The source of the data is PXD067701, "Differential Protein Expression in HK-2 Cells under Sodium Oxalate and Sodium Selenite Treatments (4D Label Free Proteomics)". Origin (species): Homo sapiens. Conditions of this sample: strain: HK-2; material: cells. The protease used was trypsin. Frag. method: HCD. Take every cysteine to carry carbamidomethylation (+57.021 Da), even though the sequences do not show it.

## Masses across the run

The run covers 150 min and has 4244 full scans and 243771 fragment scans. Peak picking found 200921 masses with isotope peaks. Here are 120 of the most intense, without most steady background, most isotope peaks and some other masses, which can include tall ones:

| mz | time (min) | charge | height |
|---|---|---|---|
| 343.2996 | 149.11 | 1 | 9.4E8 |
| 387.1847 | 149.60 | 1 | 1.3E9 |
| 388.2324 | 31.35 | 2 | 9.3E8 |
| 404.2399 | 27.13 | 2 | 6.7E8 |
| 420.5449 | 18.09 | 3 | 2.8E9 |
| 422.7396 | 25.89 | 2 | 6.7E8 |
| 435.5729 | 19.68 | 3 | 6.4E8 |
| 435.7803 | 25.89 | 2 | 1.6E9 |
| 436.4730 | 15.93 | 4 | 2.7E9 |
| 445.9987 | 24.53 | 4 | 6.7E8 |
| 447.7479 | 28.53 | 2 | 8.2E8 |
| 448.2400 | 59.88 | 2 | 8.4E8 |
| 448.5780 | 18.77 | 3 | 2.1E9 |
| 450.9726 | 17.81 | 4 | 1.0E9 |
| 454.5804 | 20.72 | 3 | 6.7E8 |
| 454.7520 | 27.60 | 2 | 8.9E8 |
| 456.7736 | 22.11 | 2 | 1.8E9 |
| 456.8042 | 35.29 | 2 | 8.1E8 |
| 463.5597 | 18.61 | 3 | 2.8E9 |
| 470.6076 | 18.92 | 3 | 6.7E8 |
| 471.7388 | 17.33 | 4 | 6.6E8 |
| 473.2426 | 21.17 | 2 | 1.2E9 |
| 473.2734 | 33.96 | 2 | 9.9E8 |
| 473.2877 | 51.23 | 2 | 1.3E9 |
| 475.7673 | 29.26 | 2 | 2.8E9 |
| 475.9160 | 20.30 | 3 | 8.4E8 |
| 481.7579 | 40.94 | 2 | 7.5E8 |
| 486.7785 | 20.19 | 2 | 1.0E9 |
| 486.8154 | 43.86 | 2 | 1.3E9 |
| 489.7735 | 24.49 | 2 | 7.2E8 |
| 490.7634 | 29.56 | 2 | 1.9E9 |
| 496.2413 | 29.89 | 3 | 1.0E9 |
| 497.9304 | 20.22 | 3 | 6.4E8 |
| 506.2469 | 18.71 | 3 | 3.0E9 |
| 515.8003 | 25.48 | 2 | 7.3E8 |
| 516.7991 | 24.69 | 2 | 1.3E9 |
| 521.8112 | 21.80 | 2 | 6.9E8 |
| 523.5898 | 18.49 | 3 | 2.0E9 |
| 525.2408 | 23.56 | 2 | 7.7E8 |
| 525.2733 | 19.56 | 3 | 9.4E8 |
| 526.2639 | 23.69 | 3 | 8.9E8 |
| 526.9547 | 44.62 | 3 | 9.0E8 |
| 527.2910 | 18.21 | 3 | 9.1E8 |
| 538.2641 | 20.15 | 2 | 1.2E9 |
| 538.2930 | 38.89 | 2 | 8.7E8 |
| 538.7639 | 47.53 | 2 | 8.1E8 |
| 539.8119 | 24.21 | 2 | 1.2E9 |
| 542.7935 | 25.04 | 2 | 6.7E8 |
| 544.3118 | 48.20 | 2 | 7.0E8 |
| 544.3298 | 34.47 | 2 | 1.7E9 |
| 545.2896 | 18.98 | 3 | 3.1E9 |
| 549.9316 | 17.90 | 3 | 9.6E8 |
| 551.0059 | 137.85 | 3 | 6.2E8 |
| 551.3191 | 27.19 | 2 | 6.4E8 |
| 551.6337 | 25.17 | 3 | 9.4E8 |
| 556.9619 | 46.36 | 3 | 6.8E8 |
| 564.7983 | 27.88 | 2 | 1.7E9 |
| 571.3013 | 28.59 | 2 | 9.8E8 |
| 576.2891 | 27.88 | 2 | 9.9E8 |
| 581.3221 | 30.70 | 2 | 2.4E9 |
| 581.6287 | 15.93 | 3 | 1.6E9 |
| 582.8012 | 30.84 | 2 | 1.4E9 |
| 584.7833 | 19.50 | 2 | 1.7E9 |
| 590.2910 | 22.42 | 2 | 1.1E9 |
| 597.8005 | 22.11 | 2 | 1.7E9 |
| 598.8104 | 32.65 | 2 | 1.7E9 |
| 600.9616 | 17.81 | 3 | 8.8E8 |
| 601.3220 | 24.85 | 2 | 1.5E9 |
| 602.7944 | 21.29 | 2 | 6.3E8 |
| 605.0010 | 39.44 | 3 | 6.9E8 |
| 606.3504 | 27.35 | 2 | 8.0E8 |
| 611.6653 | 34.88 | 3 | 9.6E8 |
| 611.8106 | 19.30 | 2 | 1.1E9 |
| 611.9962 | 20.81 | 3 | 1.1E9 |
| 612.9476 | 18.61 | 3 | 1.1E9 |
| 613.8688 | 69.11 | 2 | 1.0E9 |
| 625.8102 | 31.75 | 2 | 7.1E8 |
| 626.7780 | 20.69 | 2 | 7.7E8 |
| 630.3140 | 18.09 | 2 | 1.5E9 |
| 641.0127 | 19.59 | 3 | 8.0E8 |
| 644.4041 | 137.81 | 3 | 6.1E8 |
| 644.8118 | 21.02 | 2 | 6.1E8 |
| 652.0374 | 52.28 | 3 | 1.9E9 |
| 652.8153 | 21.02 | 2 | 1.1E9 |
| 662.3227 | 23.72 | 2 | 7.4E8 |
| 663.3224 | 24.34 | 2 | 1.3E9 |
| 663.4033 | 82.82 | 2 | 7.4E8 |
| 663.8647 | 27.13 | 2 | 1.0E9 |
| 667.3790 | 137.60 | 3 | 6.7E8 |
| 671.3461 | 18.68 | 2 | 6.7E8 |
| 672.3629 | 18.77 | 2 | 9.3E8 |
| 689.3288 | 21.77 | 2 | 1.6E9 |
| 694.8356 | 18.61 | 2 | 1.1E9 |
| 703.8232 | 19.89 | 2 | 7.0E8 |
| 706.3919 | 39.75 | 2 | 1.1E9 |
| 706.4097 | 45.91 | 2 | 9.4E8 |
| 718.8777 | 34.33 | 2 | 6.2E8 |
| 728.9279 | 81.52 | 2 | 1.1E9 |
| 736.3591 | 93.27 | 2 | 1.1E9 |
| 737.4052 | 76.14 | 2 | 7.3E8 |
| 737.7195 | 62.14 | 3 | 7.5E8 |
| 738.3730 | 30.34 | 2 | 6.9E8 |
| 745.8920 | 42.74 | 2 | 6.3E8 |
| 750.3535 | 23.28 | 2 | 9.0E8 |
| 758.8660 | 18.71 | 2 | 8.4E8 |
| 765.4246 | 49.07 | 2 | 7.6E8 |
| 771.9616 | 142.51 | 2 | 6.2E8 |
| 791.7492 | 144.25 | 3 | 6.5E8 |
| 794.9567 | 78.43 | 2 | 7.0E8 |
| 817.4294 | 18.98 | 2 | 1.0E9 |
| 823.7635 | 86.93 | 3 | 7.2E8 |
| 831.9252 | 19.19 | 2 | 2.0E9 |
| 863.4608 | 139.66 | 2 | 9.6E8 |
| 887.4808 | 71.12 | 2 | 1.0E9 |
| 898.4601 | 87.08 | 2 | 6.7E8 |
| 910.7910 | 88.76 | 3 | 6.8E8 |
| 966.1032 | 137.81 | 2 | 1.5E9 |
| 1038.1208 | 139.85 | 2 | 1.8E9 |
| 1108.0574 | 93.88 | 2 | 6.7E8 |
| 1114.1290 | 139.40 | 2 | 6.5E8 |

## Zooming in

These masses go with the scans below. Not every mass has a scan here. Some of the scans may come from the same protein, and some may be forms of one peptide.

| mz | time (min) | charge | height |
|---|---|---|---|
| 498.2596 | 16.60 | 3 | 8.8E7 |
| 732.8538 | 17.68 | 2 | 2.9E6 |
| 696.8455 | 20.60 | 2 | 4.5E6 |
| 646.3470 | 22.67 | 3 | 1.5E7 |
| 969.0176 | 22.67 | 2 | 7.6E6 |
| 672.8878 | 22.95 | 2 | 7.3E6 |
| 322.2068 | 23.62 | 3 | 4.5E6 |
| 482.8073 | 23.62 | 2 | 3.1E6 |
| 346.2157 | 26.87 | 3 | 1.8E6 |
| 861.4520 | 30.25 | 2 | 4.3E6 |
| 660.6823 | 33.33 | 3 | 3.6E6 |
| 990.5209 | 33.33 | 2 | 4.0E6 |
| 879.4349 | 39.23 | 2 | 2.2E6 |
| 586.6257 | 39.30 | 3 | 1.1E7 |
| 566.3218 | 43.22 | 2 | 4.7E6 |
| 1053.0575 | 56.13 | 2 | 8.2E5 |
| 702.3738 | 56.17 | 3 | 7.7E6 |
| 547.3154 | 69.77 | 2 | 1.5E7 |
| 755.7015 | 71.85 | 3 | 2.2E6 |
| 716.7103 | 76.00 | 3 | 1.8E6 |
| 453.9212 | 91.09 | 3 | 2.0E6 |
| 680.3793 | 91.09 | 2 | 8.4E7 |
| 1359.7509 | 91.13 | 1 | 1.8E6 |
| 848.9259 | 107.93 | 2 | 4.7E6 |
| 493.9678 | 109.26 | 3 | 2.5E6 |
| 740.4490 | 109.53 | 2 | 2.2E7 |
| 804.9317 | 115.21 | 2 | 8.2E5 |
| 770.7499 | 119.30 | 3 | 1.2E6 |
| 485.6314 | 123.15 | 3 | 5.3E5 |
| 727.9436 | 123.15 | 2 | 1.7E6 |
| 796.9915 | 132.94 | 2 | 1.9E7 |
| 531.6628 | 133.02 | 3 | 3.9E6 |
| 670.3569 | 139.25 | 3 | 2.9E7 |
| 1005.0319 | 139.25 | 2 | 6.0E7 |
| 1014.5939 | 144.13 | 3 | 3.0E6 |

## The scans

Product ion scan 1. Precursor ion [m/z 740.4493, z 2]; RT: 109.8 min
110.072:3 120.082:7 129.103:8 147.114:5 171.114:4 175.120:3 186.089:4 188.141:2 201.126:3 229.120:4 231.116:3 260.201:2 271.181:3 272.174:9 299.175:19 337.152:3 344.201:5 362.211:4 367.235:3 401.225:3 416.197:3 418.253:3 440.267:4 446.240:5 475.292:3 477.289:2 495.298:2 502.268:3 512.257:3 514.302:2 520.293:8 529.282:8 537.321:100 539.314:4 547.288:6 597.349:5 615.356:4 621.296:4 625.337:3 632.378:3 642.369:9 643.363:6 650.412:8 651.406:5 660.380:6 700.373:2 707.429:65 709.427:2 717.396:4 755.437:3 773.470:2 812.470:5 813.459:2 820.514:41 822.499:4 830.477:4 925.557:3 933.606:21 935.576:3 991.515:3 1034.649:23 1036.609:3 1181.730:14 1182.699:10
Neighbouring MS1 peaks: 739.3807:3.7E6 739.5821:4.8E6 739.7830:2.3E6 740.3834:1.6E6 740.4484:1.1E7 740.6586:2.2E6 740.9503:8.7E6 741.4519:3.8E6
Ions assigned: imm(F) 120.082, b2 171.114, y1 175.120, int. GQ 186.089, a3 271.181, y2 272.174, b3 299.175, int. FTL-18 344.201, int. FTL 362.211, a4 418.253, y4 440.267, b4 446.240, y5-17 520.293, b5-18 529.282, y5 537.321, b5 547.288, b6-18 642.369, b6-17 643.363, y6 650.412, b6 660.380, y7 707.429, b7 773.470, b8-18 812.470, b8-17 813.459, y8 820.514, b8 830.477, b9-18 925.557, y9 933.606, y10 1034.649, y11 1181.730
ID: LGQFTLIGIPPAPR [0.99]

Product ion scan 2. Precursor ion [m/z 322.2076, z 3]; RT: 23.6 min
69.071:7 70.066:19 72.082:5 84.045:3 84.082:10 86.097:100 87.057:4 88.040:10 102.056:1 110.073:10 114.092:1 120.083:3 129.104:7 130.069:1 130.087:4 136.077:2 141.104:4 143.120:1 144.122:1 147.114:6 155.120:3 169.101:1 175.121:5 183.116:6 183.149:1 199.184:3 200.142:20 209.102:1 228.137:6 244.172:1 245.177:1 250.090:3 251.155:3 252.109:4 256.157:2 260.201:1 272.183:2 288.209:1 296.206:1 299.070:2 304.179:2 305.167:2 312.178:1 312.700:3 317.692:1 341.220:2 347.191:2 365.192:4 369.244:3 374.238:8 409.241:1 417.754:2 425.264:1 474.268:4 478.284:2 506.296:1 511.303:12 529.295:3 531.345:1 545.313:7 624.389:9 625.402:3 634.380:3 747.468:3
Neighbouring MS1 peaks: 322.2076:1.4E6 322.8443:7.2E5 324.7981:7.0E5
Ions assigned: imm(V) 72.082, imm(Q-17) 84.045, imm(K-17) 84.082, imm(L/I) 86.097, imm(N) 87.057, imm(H) 110.073, y1-18 129.104, y1-17 130.087, y1 147.114, a2 200.142, b2 228.137, int. IH 251.155, y4^2 256.157, y2 260.201, y5-17^2 304.179, y5^2 312.700, b3 341.220, y6^2 369.244, y3 374.238, int. IIHN 478.284, y4 511.303, y5 624.389
ID: QVIIHNIK [0.99]

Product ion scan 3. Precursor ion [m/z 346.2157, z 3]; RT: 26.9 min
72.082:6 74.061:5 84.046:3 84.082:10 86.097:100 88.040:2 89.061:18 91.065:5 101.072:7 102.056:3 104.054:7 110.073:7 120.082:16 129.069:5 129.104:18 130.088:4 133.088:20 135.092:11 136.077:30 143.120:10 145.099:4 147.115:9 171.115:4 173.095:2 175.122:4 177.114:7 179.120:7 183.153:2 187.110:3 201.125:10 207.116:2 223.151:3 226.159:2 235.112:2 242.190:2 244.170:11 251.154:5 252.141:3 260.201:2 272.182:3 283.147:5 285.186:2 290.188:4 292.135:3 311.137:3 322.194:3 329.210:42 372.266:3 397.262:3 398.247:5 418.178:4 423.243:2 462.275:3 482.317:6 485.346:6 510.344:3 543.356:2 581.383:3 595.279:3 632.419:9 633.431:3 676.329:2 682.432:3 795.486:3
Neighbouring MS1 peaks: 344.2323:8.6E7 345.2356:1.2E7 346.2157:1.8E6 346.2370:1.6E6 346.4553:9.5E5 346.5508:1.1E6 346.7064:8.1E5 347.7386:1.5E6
Ions assigned: y1^2 74.061, imm(K-17) 84.082, imm(L/I) 86.097, int. GA-28 101.072, imm(F) 120.082, int. GA 129.069, y1-18 129.104, y1-17 130.088, imm(Y) 136.077, a2 143.120, y1 147.115, b2 171.115, int. AY-28 207.116, y2-18 226.159, int. AY 235.112, int. LK 242.190, y2 244.170, int. GAY 292.135, y3 372.266, y6^2 398.247, y8^2 462.275, y4 485.346, y5 632.419, y6 795.486
ID: IGAYFLKPK [0.99]

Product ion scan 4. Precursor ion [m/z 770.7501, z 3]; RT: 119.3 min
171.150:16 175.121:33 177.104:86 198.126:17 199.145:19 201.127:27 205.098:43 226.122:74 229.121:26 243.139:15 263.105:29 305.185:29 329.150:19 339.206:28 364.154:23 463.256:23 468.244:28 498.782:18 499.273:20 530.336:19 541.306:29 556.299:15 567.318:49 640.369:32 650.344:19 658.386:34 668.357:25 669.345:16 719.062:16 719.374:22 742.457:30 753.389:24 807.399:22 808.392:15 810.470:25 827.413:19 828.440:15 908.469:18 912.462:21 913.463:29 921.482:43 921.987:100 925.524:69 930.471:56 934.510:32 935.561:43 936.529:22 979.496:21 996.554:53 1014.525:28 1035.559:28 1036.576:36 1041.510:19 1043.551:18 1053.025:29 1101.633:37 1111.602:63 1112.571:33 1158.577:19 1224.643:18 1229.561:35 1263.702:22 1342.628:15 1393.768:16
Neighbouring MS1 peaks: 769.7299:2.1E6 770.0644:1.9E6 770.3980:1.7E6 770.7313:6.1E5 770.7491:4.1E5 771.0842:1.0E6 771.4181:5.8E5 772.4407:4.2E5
Ions assigned: y2-17 201.127, y3 305.185, y9^2 463.256, y10^2 498.782, y5 541.306, y11^2 556.299, y6 640.369, y8 810.470, y17^2 908.469, y9 925.524, y10 996.554, y11 1111.602, y12 1224.643
ID: GVPQIEVTFDIDAN[Deamidated]GIVHVSAK [0.70]

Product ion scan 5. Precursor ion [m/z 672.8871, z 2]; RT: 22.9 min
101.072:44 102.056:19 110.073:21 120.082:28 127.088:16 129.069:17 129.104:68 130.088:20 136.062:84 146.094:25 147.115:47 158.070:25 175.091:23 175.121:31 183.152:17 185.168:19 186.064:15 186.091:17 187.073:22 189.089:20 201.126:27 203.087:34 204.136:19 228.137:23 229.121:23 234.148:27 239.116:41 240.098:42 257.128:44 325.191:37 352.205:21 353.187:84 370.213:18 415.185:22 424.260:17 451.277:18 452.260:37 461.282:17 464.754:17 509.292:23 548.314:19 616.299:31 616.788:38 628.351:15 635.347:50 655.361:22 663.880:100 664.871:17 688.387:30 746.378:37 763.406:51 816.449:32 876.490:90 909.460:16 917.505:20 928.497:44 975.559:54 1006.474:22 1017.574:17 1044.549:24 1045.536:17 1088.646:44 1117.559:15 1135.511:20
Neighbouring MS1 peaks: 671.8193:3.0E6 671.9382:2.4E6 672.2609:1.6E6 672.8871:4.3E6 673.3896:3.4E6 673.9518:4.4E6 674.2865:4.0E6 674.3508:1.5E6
Ions assigned: a1 101.072, y1-18 129.104, y1-17 130.088, y1 147.115, int. LS 201.126, int. GGL 228.137, y2 234.148, b2-18 239.116, b2-17 240.098, b2 257.128, b3-18 352.205, b3-17 353.187, b3 370.213, b4-18 451.277, b4-17 452.260, y5 461.282, y6 548.314, y7 635.347, precursor-18^2 663.880, y8-17 746.378, y8 763.406, y9 876.490, y10 975.559, y11 1088.646
ID: QQIVIQSSGGLSK [0.99]

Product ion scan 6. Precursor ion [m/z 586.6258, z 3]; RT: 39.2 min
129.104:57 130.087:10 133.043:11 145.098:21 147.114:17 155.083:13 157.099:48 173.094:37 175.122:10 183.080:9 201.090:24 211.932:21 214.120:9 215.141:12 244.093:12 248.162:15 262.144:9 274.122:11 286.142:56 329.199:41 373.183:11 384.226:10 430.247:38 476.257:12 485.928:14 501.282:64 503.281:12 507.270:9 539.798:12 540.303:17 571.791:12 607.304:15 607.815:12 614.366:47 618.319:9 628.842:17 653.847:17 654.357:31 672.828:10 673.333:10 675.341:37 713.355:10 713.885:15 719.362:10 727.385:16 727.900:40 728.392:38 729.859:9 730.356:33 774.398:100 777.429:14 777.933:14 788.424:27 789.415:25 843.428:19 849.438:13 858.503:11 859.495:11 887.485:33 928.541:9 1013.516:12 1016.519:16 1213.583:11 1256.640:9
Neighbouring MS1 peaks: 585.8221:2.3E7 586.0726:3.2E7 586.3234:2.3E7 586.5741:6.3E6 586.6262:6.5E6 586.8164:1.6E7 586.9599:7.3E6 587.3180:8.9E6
Ions assigned: y1-18 129.104, y1-17 130.087, y1 147.114, a2 173.094, b2-18 183.080, b2 201.090, y2 248.162, y9^2 507.270, y10^2 571.791, y11^2 607.304, y12^2 672.828, y12^2 isotope 673.333, y13^2 729.859, y7 843.428, y9 1013.516, y11 1213.583
ID: EAVNMAEGIIHDTETK [0.99]

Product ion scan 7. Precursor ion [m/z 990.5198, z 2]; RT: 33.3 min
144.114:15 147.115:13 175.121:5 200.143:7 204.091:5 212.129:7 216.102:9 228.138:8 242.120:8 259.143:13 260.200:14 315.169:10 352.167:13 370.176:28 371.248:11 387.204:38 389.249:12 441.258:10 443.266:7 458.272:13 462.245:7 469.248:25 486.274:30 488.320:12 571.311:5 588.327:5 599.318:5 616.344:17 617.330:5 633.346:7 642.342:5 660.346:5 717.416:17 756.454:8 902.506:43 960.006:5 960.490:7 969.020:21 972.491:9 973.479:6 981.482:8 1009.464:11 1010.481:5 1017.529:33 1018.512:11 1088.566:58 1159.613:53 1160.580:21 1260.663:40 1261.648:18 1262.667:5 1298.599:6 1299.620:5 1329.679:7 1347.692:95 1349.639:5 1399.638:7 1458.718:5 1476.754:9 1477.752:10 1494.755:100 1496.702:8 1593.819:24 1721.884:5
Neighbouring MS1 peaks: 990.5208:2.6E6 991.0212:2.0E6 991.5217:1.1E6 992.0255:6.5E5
Ions assigned: a1 144.114, y1 147.115, int. QV-28 200.143, int. SQ 216.102, int. QV 228.138, b2-17 242.120, b2 259.143, y2 260.200, int. SQV 315.169, b3-17 370.176, b3 387.204, y3 389.249, b4-17 469.248, b4 486.274, y4 488.320, y11-18^2 571.311, b5 633.346, y6 717.416, y8 902.506, y9 1017.529, y10 1088.566, y11 1159.613, y12 1260.663, y13-18 1329.679, y13 1347.692, y14-18 1476.754, y14-17 1477.752, y14 1494.755, y15 1593.819, y16 1721.884
ID: K[Carbamyl]SQVFSTAADGQTQVEIK [0.90]

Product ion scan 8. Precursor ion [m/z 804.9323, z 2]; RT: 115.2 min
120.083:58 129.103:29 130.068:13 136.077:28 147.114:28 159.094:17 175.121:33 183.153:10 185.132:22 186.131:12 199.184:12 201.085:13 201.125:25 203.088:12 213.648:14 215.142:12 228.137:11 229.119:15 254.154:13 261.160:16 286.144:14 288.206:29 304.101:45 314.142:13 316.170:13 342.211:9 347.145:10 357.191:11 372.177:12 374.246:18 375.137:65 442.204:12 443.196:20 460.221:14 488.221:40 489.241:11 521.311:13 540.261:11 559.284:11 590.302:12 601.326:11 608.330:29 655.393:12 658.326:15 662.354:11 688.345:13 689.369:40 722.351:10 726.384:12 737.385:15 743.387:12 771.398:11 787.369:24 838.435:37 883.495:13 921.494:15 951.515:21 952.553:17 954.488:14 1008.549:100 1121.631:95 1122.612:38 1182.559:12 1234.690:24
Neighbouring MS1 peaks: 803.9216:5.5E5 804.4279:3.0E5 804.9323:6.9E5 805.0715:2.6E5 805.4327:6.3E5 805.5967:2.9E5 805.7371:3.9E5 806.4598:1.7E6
Ions assigned: imm(F) 120.083, y1-18 129.103, y1 147.114, int. AI 185.132, int. MA 203.088, int. IT 215.142, int. QV 228.137, b3 304.101, int. MAI 316.170, y3 374.246, b4 375.137, b5 488.221, y4 521.311, y5 608.330, b7 658.326, y6 737.385, b8 771.398, y7 838.435, y8 951.515, y9 1008.549, y10 1121.631, y11 1234.690
ID: GDMAILGITESFQVK [0.99]

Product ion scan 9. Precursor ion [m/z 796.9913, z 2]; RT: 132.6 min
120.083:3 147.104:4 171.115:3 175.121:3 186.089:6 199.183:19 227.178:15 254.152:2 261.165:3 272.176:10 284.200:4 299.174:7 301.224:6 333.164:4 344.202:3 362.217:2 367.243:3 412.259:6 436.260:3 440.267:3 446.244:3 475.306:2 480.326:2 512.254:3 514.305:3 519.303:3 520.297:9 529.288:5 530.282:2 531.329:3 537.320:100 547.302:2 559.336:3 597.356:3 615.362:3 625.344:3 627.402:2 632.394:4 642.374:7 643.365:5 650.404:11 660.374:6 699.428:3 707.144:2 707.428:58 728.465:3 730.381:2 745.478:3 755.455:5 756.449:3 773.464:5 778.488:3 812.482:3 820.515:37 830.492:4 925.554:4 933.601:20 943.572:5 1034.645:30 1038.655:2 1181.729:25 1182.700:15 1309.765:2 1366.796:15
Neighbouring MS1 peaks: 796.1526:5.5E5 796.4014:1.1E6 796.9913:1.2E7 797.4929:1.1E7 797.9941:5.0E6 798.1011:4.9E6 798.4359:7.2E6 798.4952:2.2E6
Compared with scan 1, this peptide measures about 113.08 Da heavier. Recurring here: that scan's y4, y5, y6, y7, y8, y9, y10 and y11. Shifted by that mass: scan 1's b2 to 284.200 (b3 here), b3 to 412.259 (b4 here), b4 to 559.336 (b5 here), b5 to 660.374 (b6 here), b6 to 773.464 (b7 here).
Ions assigned: imm(F) 120.083, int. LG 171.115, y1 175.121, int. GQ 186.089, a2 199.183, b2 227.178, y2 272.176, b3 284.200, int. LGQ 299.174, b4 412.259, y4 440.267, int. LGQF 446.244, y5-17 520.297, y5 537.320, b5 559.336, b6-18 642.374, y6 650.404, b6 660.374, y7 707.428, b7-18 755.455, b7 773.464, y8 820.515, b9-18 925.554, y9 933.601, b9 943.572, y10 1034.645, b10-18 1038.655, y11 1181.729, y12 1309.765, y13 1366.796
ID: LLGQFTLIGIPPAPR [0.99]

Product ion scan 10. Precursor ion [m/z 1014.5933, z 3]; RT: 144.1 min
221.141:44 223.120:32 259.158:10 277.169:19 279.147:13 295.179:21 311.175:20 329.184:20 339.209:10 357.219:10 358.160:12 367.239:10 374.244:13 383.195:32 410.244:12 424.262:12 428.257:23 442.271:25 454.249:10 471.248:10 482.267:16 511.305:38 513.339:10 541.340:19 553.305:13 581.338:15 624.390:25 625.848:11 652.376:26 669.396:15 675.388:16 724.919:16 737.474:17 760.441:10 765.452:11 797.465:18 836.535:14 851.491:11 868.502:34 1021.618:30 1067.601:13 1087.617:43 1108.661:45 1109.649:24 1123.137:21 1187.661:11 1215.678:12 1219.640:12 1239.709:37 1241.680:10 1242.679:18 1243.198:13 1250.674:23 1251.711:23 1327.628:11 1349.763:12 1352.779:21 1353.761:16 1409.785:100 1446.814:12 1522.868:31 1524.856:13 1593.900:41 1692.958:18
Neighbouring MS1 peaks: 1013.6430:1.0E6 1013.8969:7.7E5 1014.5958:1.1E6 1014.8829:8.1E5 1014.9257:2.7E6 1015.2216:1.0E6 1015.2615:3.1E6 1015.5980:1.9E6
Relative to scan 2, this peptide measures about 2077.16 Da heavier. Recurring here: scan 2's y3, y4 and y5.
Ions assigned: int. GVTA 329.184, b4-18 339.209, b4 357.219, y3 374.244, int. PAVD 383.195, b5-18 410.244, b5 428.257, int. PAVDV 482.267, y4 511.305, b6 541.340, int. PAVDVV 581.338, y5 624.390, b7-17 652.376, b7 669.396, y6 737.474, b8 797.465, y7 836.535, b9 868.502, y9 1021.618, y21^2 1087.617, y10 1108.661, y22^2 1123.137, y11 1239.709, y24-17^2 1242.679, b13 1250.674, b14 1349.763, y12 1352.779, y13 1409.785, y14 1522.868, y15 1593.900, y16 1692.958
ID: VGVTALQQAPAVDVVAIGLMSGQVIIHNIK [0.99]

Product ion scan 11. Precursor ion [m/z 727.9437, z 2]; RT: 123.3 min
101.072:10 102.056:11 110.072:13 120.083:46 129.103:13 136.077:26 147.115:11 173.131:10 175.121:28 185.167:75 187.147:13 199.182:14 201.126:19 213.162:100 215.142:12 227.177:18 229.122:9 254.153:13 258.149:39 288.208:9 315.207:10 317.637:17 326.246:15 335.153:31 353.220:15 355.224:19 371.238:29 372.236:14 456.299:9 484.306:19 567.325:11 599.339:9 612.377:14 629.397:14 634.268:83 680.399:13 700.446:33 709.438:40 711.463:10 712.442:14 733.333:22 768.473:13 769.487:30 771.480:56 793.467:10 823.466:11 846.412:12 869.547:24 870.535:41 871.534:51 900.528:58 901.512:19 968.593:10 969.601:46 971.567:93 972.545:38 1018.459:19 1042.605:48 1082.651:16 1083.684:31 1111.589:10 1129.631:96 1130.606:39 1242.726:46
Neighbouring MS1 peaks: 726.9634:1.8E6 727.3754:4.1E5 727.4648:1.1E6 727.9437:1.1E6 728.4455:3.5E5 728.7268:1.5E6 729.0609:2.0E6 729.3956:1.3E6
Ions assigned: imm(E) 102.056, int. LS-28 173.131, y1 175.121, a2 185.167, int. LL-28 199.182, int. LS 201.126, b2 213.162, int. LL 227.177, int. EV 229.122, y2 288.208, b3 326.246, y5-17 612.377, y5 629.397, y6 700.446, y7 771.480, y8 900.528, y9 971.567, y10 1042.605, y11 1129.631, y12 1242.726
ID: VLLSAAEAAEVILR [0.99]

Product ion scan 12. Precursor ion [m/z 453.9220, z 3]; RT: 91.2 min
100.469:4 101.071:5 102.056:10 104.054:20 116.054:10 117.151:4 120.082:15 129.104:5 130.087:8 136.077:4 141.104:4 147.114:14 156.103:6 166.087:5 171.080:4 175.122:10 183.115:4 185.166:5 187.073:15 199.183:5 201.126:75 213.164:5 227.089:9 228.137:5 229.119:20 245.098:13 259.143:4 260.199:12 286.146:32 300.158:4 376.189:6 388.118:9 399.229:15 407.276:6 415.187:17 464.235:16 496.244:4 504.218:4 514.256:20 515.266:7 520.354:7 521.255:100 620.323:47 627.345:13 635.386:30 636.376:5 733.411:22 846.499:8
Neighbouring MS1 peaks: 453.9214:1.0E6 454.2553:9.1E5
Ions assigned: imm(E) 102.056, imm(M) 104.054, y1 175.122, int. VI-28 185.166, int. GE 187.073, a2 201.126, int. VI 213.164, b2 229.119, y2-17 259.143, b3 286.146, int. IGE 300.158, int. IGEV 399.229, b4 415.187, y4 464.235, b5-18 496.244, y5-17 504.218, b5 514.256, y5 521.255, y6 620.323, b6 627.345, y7 733.411, y8 846.499
ID: DIGEVILVGGMTR [0.99]

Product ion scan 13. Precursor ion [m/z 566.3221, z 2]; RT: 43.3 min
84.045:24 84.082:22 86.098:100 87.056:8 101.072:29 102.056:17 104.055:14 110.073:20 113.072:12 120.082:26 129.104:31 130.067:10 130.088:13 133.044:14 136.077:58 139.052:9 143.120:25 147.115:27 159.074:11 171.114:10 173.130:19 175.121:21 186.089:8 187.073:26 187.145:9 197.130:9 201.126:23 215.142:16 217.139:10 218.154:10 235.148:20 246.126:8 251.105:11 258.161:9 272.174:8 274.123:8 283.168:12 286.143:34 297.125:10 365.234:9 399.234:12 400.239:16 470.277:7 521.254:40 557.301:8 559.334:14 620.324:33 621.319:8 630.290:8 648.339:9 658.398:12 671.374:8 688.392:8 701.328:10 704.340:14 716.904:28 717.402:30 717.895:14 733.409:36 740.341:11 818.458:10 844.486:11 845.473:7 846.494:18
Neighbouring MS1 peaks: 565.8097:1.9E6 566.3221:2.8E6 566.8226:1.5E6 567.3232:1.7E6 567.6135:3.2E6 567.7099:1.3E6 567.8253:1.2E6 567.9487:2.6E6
Compared with scan 12, this peptide measures about 228.11 Da lighter. Recurring here: scan 12's y1, y5, y6, y7 and y8. Shifted by that mass: scan 12's b4 to 187.073 (b2 here), b5 to 286.143 (b3 here).
Ions assigned: imm(E-18) 84.045, imm(L/I) 86.098, imm(E) 102.056, imm(M) 104.055, y1 175.121, b2 187.073, y2-18 258.161, b3 286.143, y5 521.254, y6 620.324, y7 733.409, y8 846.494
ID: GEVILVGGMTR [0.99]

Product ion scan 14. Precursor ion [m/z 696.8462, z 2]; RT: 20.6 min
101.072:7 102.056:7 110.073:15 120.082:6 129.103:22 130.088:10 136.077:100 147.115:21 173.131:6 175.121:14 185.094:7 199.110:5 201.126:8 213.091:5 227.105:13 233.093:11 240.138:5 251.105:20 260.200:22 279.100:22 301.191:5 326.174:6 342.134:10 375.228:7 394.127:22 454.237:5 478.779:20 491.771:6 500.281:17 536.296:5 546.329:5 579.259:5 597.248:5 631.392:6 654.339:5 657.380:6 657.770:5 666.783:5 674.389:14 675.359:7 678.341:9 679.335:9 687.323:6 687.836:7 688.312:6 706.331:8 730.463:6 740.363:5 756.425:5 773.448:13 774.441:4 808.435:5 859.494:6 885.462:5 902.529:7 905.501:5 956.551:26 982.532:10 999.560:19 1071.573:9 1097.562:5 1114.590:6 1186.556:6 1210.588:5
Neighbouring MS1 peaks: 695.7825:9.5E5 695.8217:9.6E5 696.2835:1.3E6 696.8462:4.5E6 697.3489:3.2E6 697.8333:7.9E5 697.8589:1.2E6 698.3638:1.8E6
Ions assigned: imm(Q) 101.072, imm(E) 102.056, y1-18 129.103, y1-17 130.088, imm(Y) 136.077, y1 147.115, int. PE-28 199.110, int. PE 227.105, a2 251.105, y2 260.200, b2 279.100, int. PEV 326.174, int. DPE 342.134, y3 375.228, b3 394.127, int. PEVQ 454.237, y8-17^2 491.771, y8^2 500.281, y4 546.329, y5 674.389, precursor-18^2 687.836, int. PEVQK[Carbamyl]D 740.363, y6-17 756.425, y6 773.448, y8-17 982.532, y8 999.560, y9-17 1097.562, y9 1114.590
ID: YDDPEVQK[Carbamyl]DIK [0.90]

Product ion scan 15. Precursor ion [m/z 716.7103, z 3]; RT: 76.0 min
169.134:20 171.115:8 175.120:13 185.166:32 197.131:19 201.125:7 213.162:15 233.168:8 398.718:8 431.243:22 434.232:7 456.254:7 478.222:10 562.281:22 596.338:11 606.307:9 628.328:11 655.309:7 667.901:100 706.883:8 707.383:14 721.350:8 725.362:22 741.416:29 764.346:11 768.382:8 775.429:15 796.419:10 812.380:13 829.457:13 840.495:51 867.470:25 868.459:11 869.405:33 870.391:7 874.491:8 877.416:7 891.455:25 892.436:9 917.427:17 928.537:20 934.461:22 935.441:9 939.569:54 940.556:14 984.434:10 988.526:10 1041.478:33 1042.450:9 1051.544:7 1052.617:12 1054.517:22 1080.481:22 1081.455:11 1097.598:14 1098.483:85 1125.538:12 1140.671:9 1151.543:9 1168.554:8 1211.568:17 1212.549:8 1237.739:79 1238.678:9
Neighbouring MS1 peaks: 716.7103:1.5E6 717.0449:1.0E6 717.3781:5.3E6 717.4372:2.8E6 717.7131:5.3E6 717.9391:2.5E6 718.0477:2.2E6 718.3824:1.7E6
Ions assigned: a2 185.166, b2 213.162, b4 456.254, y4 478.222, b7-18 707.383, y6 764.346, b8 796.419, b9 867.470, y7 877.416, y8-17 917.427, y8 934.461, y9-17 1080.481, y10-17 1151.543, y10 1168.554
ID: VINEPTAAALAYGLDK[Carbamyl]SEDK [0.20] or VINEPTAAALAYGLDKSEDK[Carbamyl] [0.10]
Localization is not certain.

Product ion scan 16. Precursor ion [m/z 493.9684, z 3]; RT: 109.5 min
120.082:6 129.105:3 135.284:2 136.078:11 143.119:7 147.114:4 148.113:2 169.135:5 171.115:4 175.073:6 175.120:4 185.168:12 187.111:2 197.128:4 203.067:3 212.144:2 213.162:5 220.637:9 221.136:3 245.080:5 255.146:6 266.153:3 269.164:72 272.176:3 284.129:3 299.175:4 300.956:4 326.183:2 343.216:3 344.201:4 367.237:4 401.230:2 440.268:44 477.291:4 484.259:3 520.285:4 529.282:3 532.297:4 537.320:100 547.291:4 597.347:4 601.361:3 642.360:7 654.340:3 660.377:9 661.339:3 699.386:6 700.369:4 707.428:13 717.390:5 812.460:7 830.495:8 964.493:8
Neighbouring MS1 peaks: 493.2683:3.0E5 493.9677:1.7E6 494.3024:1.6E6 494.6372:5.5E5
The same neutral mass as scan 1, in a different charge state and at about the same time. Recurring here: scan 1's b3, b5, b6, y1, y2, y4, y5 and y7.
Ions assigned: imm(F) 120.082, a2 143.119, b2 171.115, y1 175.120, y4^2 220.637, y4^2 isotope 221.136, y2-17 255.146, int. PPA 266.153, y5^2 269.164, y2 272.176, b3 299.175, y3-17 326.183, y3 343.216, y4 440.268, b5-18 529.282, y5 537.320, b5 547.291, b6 660.377, y7 707.428
ID: LGQFTLIGIPPAPR [0.99]

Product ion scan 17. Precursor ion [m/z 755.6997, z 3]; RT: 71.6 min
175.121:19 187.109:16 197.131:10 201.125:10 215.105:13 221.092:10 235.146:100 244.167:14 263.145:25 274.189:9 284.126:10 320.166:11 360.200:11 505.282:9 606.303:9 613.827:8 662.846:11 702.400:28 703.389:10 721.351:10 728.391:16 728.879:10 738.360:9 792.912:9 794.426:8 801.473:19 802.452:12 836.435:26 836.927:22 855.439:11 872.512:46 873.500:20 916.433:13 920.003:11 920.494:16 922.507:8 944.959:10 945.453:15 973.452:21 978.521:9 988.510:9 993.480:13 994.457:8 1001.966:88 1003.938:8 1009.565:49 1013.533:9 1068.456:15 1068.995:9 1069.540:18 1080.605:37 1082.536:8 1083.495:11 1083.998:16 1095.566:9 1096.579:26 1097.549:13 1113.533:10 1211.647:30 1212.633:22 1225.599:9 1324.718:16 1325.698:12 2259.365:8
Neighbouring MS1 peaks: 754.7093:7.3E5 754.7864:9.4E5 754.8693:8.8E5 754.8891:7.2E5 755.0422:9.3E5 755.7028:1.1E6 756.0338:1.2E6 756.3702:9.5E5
Ions assigned: y1 175.121, int. VT 201.125, int. YG 221.092, a2 235.146, b2 263.145, b3 320.166, y3 360.200, y9^2 505.282, y6 702.400, y13^2 728.391, y14^2 792.912, y7 801.473, y15^2 836.435, y8 872.512, y16^2 916.433, y17^2 944.959, y17^2 isotope 945.453, y18^2 973.452, y19-17^2 993.480, y19^2 1001.966, y9 1009.565, y10 1080.605, y20^2 1083.495, y20^2 isotope 1083.998, y11 1211.647, y12 1324.718
ID: VYGGGCSEMLMAHAVTQLANR [0.99]

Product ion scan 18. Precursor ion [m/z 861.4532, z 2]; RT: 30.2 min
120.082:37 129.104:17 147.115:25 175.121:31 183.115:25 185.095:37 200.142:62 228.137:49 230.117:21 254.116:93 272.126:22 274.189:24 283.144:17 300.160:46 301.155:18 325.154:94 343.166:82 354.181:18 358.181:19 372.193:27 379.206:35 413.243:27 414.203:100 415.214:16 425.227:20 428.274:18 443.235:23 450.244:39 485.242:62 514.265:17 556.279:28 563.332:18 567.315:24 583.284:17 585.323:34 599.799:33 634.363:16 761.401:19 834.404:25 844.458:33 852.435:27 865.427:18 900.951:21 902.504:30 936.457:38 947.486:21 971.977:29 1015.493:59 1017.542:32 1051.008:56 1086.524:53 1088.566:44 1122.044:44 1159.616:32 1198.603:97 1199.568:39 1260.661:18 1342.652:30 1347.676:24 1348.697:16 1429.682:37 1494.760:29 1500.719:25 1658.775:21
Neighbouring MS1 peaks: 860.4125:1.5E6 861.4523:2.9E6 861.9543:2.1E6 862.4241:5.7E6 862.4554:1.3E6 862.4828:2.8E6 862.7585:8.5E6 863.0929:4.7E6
Compared with scan 7, the neutral mass is about 258.13 Da lighter. The peaks in common include that scan's y1, y8, y9, y10, y11, y12, y13 and y14. Shifted by that mass: scan 7's b4 to 228.137 (b2 here).
Ions assigned: imm(F) 120.082, y1-18 129.104, y1 147.115, a2 200.142, b2 228.137, b3-17 358.181, precursor-18^2 852.435, y8 902.504, y9 1017.542, y10 1088.566, y11 1159.616, y12 1260.661, y13 1347.676, y14 1494.760
ID: QVFSTAADGQTQVEIK [0.90]

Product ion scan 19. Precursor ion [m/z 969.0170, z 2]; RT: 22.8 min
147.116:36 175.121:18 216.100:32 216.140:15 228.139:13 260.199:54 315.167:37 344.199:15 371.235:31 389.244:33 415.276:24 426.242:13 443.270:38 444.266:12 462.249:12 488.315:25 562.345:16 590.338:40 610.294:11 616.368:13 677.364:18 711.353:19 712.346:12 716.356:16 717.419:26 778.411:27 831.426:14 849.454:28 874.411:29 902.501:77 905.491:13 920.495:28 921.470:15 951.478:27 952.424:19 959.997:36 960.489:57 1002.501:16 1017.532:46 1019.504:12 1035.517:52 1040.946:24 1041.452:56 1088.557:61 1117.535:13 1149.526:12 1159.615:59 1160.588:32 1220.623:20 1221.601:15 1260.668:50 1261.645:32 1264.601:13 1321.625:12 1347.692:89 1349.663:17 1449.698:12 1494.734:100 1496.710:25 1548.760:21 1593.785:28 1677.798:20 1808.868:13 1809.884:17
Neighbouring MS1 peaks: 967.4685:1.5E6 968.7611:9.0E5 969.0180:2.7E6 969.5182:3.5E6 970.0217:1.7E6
Compared with scan 7, this peptide measures about 43.01 Da lighter. Recurring here: that scan's y8, y9, y10, y11, y12, y13, y14 and y15. Shifted by that mass: scan 7's b2 to 216.140, b3 to 344.199, b4 to 443.270, b5 to 590.338.
Ions assigned: y1 147.116, int. SQ 216.100, b2 216.140, y2 260.199, int. SQV 315.167, b3 344.199, y3-18 371.235, y3 389.244, b4-17 426.242, b4 443.270, y4 488.315, b5 590.338, y5 616.368, b6 677.364, b14-18^2 716.356, y6 717.419, b7 778.411, b8-18 831.426, b8 849.454, y8 902.501, b9 920.495, precursor-18^2 959.997, precursor-17^2 960.489, y9 1017.532, b10 1035.517, y10 1088.557, y11 1159.615, b12 1220.623, y12 1260.668, b13 1321.625, y13 1347.692, b14 1449.698, y14 1494.734, b15 1548.760, y15 1593.785, b16 1677.798, y17 1808.868, y17 isotope 1809.884
ID: KSQVFSTAADGQTQVEIK [0.99]

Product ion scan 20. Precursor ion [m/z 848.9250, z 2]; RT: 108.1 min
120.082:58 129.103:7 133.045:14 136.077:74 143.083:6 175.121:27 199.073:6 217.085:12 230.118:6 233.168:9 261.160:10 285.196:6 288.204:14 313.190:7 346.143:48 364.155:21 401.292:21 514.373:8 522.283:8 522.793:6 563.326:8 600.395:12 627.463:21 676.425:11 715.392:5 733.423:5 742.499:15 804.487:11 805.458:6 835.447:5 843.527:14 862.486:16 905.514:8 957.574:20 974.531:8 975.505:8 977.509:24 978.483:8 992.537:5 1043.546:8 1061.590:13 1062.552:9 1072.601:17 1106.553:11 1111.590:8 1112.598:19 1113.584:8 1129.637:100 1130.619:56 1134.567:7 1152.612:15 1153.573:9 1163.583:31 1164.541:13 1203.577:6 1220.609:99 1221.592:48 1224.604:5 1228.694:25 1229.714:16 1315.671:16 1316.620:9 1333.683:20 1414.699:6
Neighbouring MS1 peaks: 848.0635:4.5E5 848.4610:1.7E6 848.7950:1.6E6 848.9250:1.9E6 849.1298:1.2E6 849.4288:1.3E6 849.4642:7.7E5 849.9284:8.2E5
Ions assigned: imm(F) 120.082, y1 175.121, b2-18 199.073, b2 217.085, y2 288.204, int. QAL 313.190, b3-18 346.143, b3 364.155, y3 401.292, y5 600.395, y7 862.486, y8 977.509, y9 1106.553, y10 1163.583, y11-17 1203.577, y11 1220.609, y12-18 1315.671, y12 1333.683
ID: DTFLGGEDFDQALLR [0.99]

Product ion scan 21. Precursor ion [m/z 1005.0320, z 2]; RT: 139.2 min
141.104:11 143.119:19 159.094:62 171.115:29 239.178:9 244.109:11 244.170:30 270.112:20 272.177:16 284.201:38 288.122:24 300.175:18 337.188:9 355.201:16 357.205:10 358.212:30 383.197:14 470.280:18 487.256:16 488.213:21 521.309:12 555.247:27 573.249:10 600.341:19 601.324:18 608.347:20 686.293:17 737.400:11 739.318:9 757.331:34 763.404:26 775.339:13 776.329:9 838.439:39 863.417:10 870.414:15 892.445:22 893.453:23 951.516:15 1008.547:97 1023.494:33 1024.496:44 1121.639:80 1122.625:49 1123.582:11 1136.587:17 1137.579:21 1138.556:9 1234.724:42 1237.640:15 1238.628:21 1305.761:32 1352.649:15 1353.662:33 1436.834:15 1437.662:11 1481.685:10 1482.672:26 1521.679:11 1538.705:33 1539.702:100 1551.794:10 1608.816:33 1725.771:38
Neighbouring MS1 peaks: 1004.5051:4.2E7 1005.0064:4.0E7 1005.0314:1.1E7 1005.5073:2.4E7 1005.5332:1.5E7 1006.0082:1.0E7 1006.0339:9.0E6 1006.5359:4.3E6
Compared with scan 8, the neutral mass is about 400.20 Da heavier. Shared peaks include scan 8's y4, y6, y7, y8, y9 and y10. Shifted by that mass: that scan's b4 to 775.339 (b8 here).
Ions assigned: b3-18 270.112, b3 288.122, b4-18 383.197, y4 521.309, b6-18 555.247, b6 573.249, y5 608.347, b7-18 686.293, y6 737.400, b8-18 757.331, b8 775.339, y7 838.439, b9-18 870.414, y8 951.516, y9 1008.547, y10 1121.639, y11 1234.724, y12 1305.761, y14 1551.794, y15 1608.816
ID: EGTIGDMAILGITESFQVK [0.99]
Further peaks fit a co-eluting peptide: GIIWGEDTLMEYLENPK, 2+, precursor 1004.51. Ions: b2 171.115, y2 244.170, b3 284.201, y3 358.212, b4 470.280, y4 487.256, y5 600.341, y6 763.404, y7 892.445, y8 1023.494, y11 1352.649

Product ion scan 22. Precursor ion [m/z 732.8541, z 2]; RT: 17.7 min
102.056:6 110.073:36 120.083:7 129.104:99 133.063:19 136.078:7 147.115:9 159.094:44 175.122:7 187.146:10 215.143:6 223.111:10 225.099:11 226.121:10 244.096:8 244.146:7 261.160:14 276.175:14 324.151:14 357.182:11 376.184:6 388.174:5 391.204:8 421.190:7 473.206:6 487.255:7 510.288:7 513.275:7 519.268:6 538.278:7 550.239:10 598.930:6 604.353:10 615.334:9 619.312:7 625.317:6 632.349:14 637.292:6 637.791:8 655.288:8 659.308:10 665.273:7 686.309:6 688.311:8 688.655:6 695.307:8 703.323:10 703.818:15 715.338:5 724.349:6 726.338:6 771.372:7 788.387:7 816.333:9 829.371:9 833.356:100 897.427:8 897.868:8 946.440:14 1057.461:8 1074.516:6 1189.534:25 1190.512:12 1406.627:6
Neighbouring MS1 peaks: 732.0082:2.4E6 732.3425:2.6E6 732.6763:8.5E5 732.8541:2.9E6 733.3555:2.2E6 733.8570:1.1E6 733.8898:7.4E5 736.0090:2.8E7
Ions assigned: imm(E) 102.056, imm(F) 120.083, y1-18 129.104, y1 147.115, y2 261.160, b2 276.175, int. DQL 357.182, b3 391.204, y3 421.190, b4 519.268, y4 550.239, a5 604.353, b5 632.349, y11^2 659.308, y5 665.273, precursor-17^2 724.349, y7-17 816.333, y7 833.356, y8 946.440, y9-17 1057.461, y9 1074.516, y10 1189.534
ID: FKDQLPADECNK [0.99]

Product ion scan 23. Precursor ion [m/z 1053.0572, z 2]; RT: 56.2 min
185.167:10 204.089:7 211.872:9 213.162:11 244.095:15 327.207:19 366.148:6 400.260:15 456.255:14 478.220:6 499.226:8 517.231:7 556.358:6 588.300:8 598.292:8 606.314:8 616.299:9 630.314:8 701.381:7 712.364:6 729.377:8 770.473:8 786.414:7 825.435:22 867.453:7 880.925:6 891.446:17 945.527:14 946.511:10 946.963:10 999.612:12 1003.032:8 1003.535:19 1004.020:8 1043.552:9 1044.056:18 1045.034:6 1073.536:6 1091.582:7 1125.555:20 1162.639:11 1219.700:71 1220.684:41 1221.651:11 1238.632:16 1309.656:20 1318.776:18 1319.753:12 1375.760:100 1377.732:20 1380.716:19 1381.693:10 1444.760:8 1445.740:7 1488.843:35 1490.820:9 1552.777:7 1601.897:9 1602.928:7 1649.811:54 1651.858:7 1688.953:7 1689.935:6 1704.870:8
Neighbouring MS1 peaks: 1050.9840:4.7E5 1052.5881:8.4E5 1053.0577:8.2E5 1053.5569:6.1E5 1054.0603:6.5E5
Ions assigned: a2 185.167, b2 213.162, b3 327.207, b4 456.255, y4 478.220, y5-18 588.300, y5 606.314, y16^2 825.435, b9 867.453, y17-18^2 880.925, y8 891.446, y18^2 946.963, precursor-18^2 1044.056, y10 1125.555, y11 1238.632, y12 1309.656, y13 1380.716, y15 1552.777, y16 1649.811
ID: VINEPTAAALAYGLDKSEDK [0.99]

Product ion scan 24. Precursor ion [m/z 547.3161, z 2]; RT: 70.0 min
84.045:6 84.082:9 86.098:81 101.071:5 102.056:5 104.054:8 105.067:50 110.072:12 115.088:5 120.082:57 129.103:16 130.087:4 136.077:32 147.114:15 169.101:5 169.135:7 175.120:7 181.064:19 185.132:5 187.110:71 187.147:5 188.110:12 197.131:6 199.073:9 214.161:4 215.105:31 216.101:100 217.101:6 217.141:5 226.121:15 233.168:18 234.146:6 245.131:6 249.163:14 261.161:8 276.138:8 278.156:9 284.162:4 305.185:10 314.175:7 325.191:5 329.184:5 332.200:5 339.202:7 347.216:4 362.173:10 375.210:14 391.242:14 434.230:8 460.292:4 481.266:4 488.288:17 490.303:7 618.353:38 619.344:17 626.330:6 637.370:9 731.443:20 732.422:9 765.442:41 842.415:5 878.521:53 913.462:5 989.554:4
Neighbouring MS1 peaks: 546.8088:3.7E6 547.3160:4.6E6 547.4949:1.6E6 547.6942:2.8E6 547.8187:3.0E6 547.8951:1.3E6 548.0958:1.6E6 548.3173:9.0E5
Ions assigned: imm(Q-17) 84.045, imm(K-17) 84.082, imm(L/I) 86.098, imm(Q) 101.071, imm(M) 104.054, imm(F) 120.082, y1-18 129.103, y1-17 130.087, y1 147.114, b2-17 199.073, b2 216.101, int. GAF 276.138, y2 278.156, b3 329.184, y3 391.242, y4 490.303, y5 637.370, y7 765.442, y8 878.521, y9-17 989.554
ID: SQIGAFVLMK [0.99]

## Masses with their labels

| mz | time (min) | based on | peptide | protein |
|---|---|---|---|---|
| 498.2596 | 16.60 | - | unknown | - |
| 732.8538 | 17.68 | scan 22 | FKDQLPADECNK | HSPA9 |
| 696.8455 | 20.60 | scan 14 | YDDPEVQK[Carbamyl]DIK | HSPA9 |
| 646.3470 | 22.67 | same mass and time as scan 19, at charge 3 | KSQVFSTAADGQTQVEIK | HSPA9 |
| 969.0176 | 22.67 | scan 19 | KSQVFSTAADGQTQVEIK | HSPA9 |
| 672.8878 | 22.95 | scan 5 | QQIVIQSSGGLSK | HSPA9 |
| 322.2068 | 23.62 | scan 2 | QVIIHNIK | WDR36 |
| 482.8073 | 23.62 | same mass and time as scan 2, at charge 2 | QVIIHNIK | WDR36 |
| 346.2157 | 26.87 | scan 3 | IGAYFLKPK | WDR36 |
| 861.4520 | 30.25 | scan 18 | QVFSTAADGQTQVEIK | HSPA9 |
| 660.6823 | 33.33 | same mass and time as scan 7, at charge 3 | K[Carbamyl]SQVFSTAADGQTQVEIK | HSPA9 |
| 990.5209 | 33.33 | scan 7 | K[Carbamyl]SQVFSTAADGQTQVEIK | HSPA9 |
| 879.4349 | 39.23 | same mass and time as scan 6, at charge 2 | EAVNMAEGIIHDTETK | HSPA9 |
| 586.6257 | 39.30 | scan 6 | EAVNMAEGIIHDTETK | HSPA9 |
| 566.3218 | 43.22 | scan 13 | GEVILVGGMTR | HSPA9 |
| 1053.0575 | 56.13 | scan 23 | VINEPTAAALAYGLDKSEDK | HSPA9 |
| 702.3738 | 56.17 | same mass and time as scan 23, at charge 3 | VINEPTAAALAYGLDKSEDK | HSPA9 |
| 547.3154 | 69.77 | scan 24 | SQIGAFVLMK | HSPA9 |
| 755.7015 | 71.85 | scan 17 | VYGGGCSEMLMAHAVTQLANR | CCT2 |
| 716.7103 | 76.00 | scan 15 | VINEPTAAALAYGLDK[Carbamyl]SEDK (only a guess) | HSPA9, if the peptide is right |
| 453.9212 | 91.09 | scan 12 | DIGEVILVGGMTR | HSPA9 |
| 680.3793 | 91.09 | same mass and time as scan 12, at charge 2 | DIGEVILVGGMTR | HSPA9 |
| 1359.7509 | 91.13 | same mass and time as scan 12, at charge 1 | DIGEVILVGGMTR | HSPA9 |
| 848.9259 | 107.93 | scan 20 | DTFLGGEDFDQALLR | HSPA9 |
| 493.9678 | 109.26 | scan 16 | LGQFTLIGIPPAPR | HSPA9 |
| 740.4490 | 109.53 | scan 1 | LGQFTLIGIPPAPR | HSPA9 |
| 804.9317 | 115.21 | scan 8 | GDMAILGITESFQVK | CCT2 |
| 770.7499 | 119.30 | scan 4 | GVPQIEVTFDIDAN[Deamidated]GIVHVSAK (uncertain) | HSPA9, if the peptide is right |
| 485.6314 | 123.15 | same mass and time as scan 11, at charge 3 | VLLSAAEAAEVILR | CCT2 |
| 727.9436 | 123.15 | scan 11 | VLLSAAEAAEVILR | CCT2 |
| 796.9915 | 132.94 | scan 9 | LLGQFTLIGIPPAPR | HSPA9 |
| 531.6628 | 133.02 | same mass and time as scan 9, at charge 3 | LLGQFTLIGIPPAPR | HSPA9 |
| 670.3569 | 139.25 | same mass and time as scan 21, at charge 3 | EGTIGDMAILGITESFQVK | CCT2 |
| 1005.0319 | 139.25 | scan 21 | EGTIGDMAILGITESFQVK | CCT2 |
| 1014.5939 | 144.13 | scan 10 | VGVTALQQAPAVDVVAIGLMSGQVIIHNIK | WDR36 |

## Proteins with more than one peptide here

- Scans 1, 5, 6, 7, 9, 12, 13, 14, 16, 18, 19, 20, 22, 23 and 24: 13 peptides of Stress-70 protein, mitochondrial (HSPA9, P38646). These scans cover residues 128-138, 164-173, 219-238, 270-284, 379-391, 468-485, 499-513, 543-555, 580-595 and 599-610 of its 679 residues. Scans 4 and 15 may belong here too.
- Scans 2, 3 and 10: 3 peptides of WD repeat-containing protein 36 (WDR36, Q8NI36). These scans cover residues 192-221 and 424-432 of its 895 residues.
- Scans 8, 11, 17 and 21: 4 peptides of T-complex protein 1 subunit beta (CCT2, P78371). These scans cover residues 407-427, 482-500 and 503-516 of its 535 residues.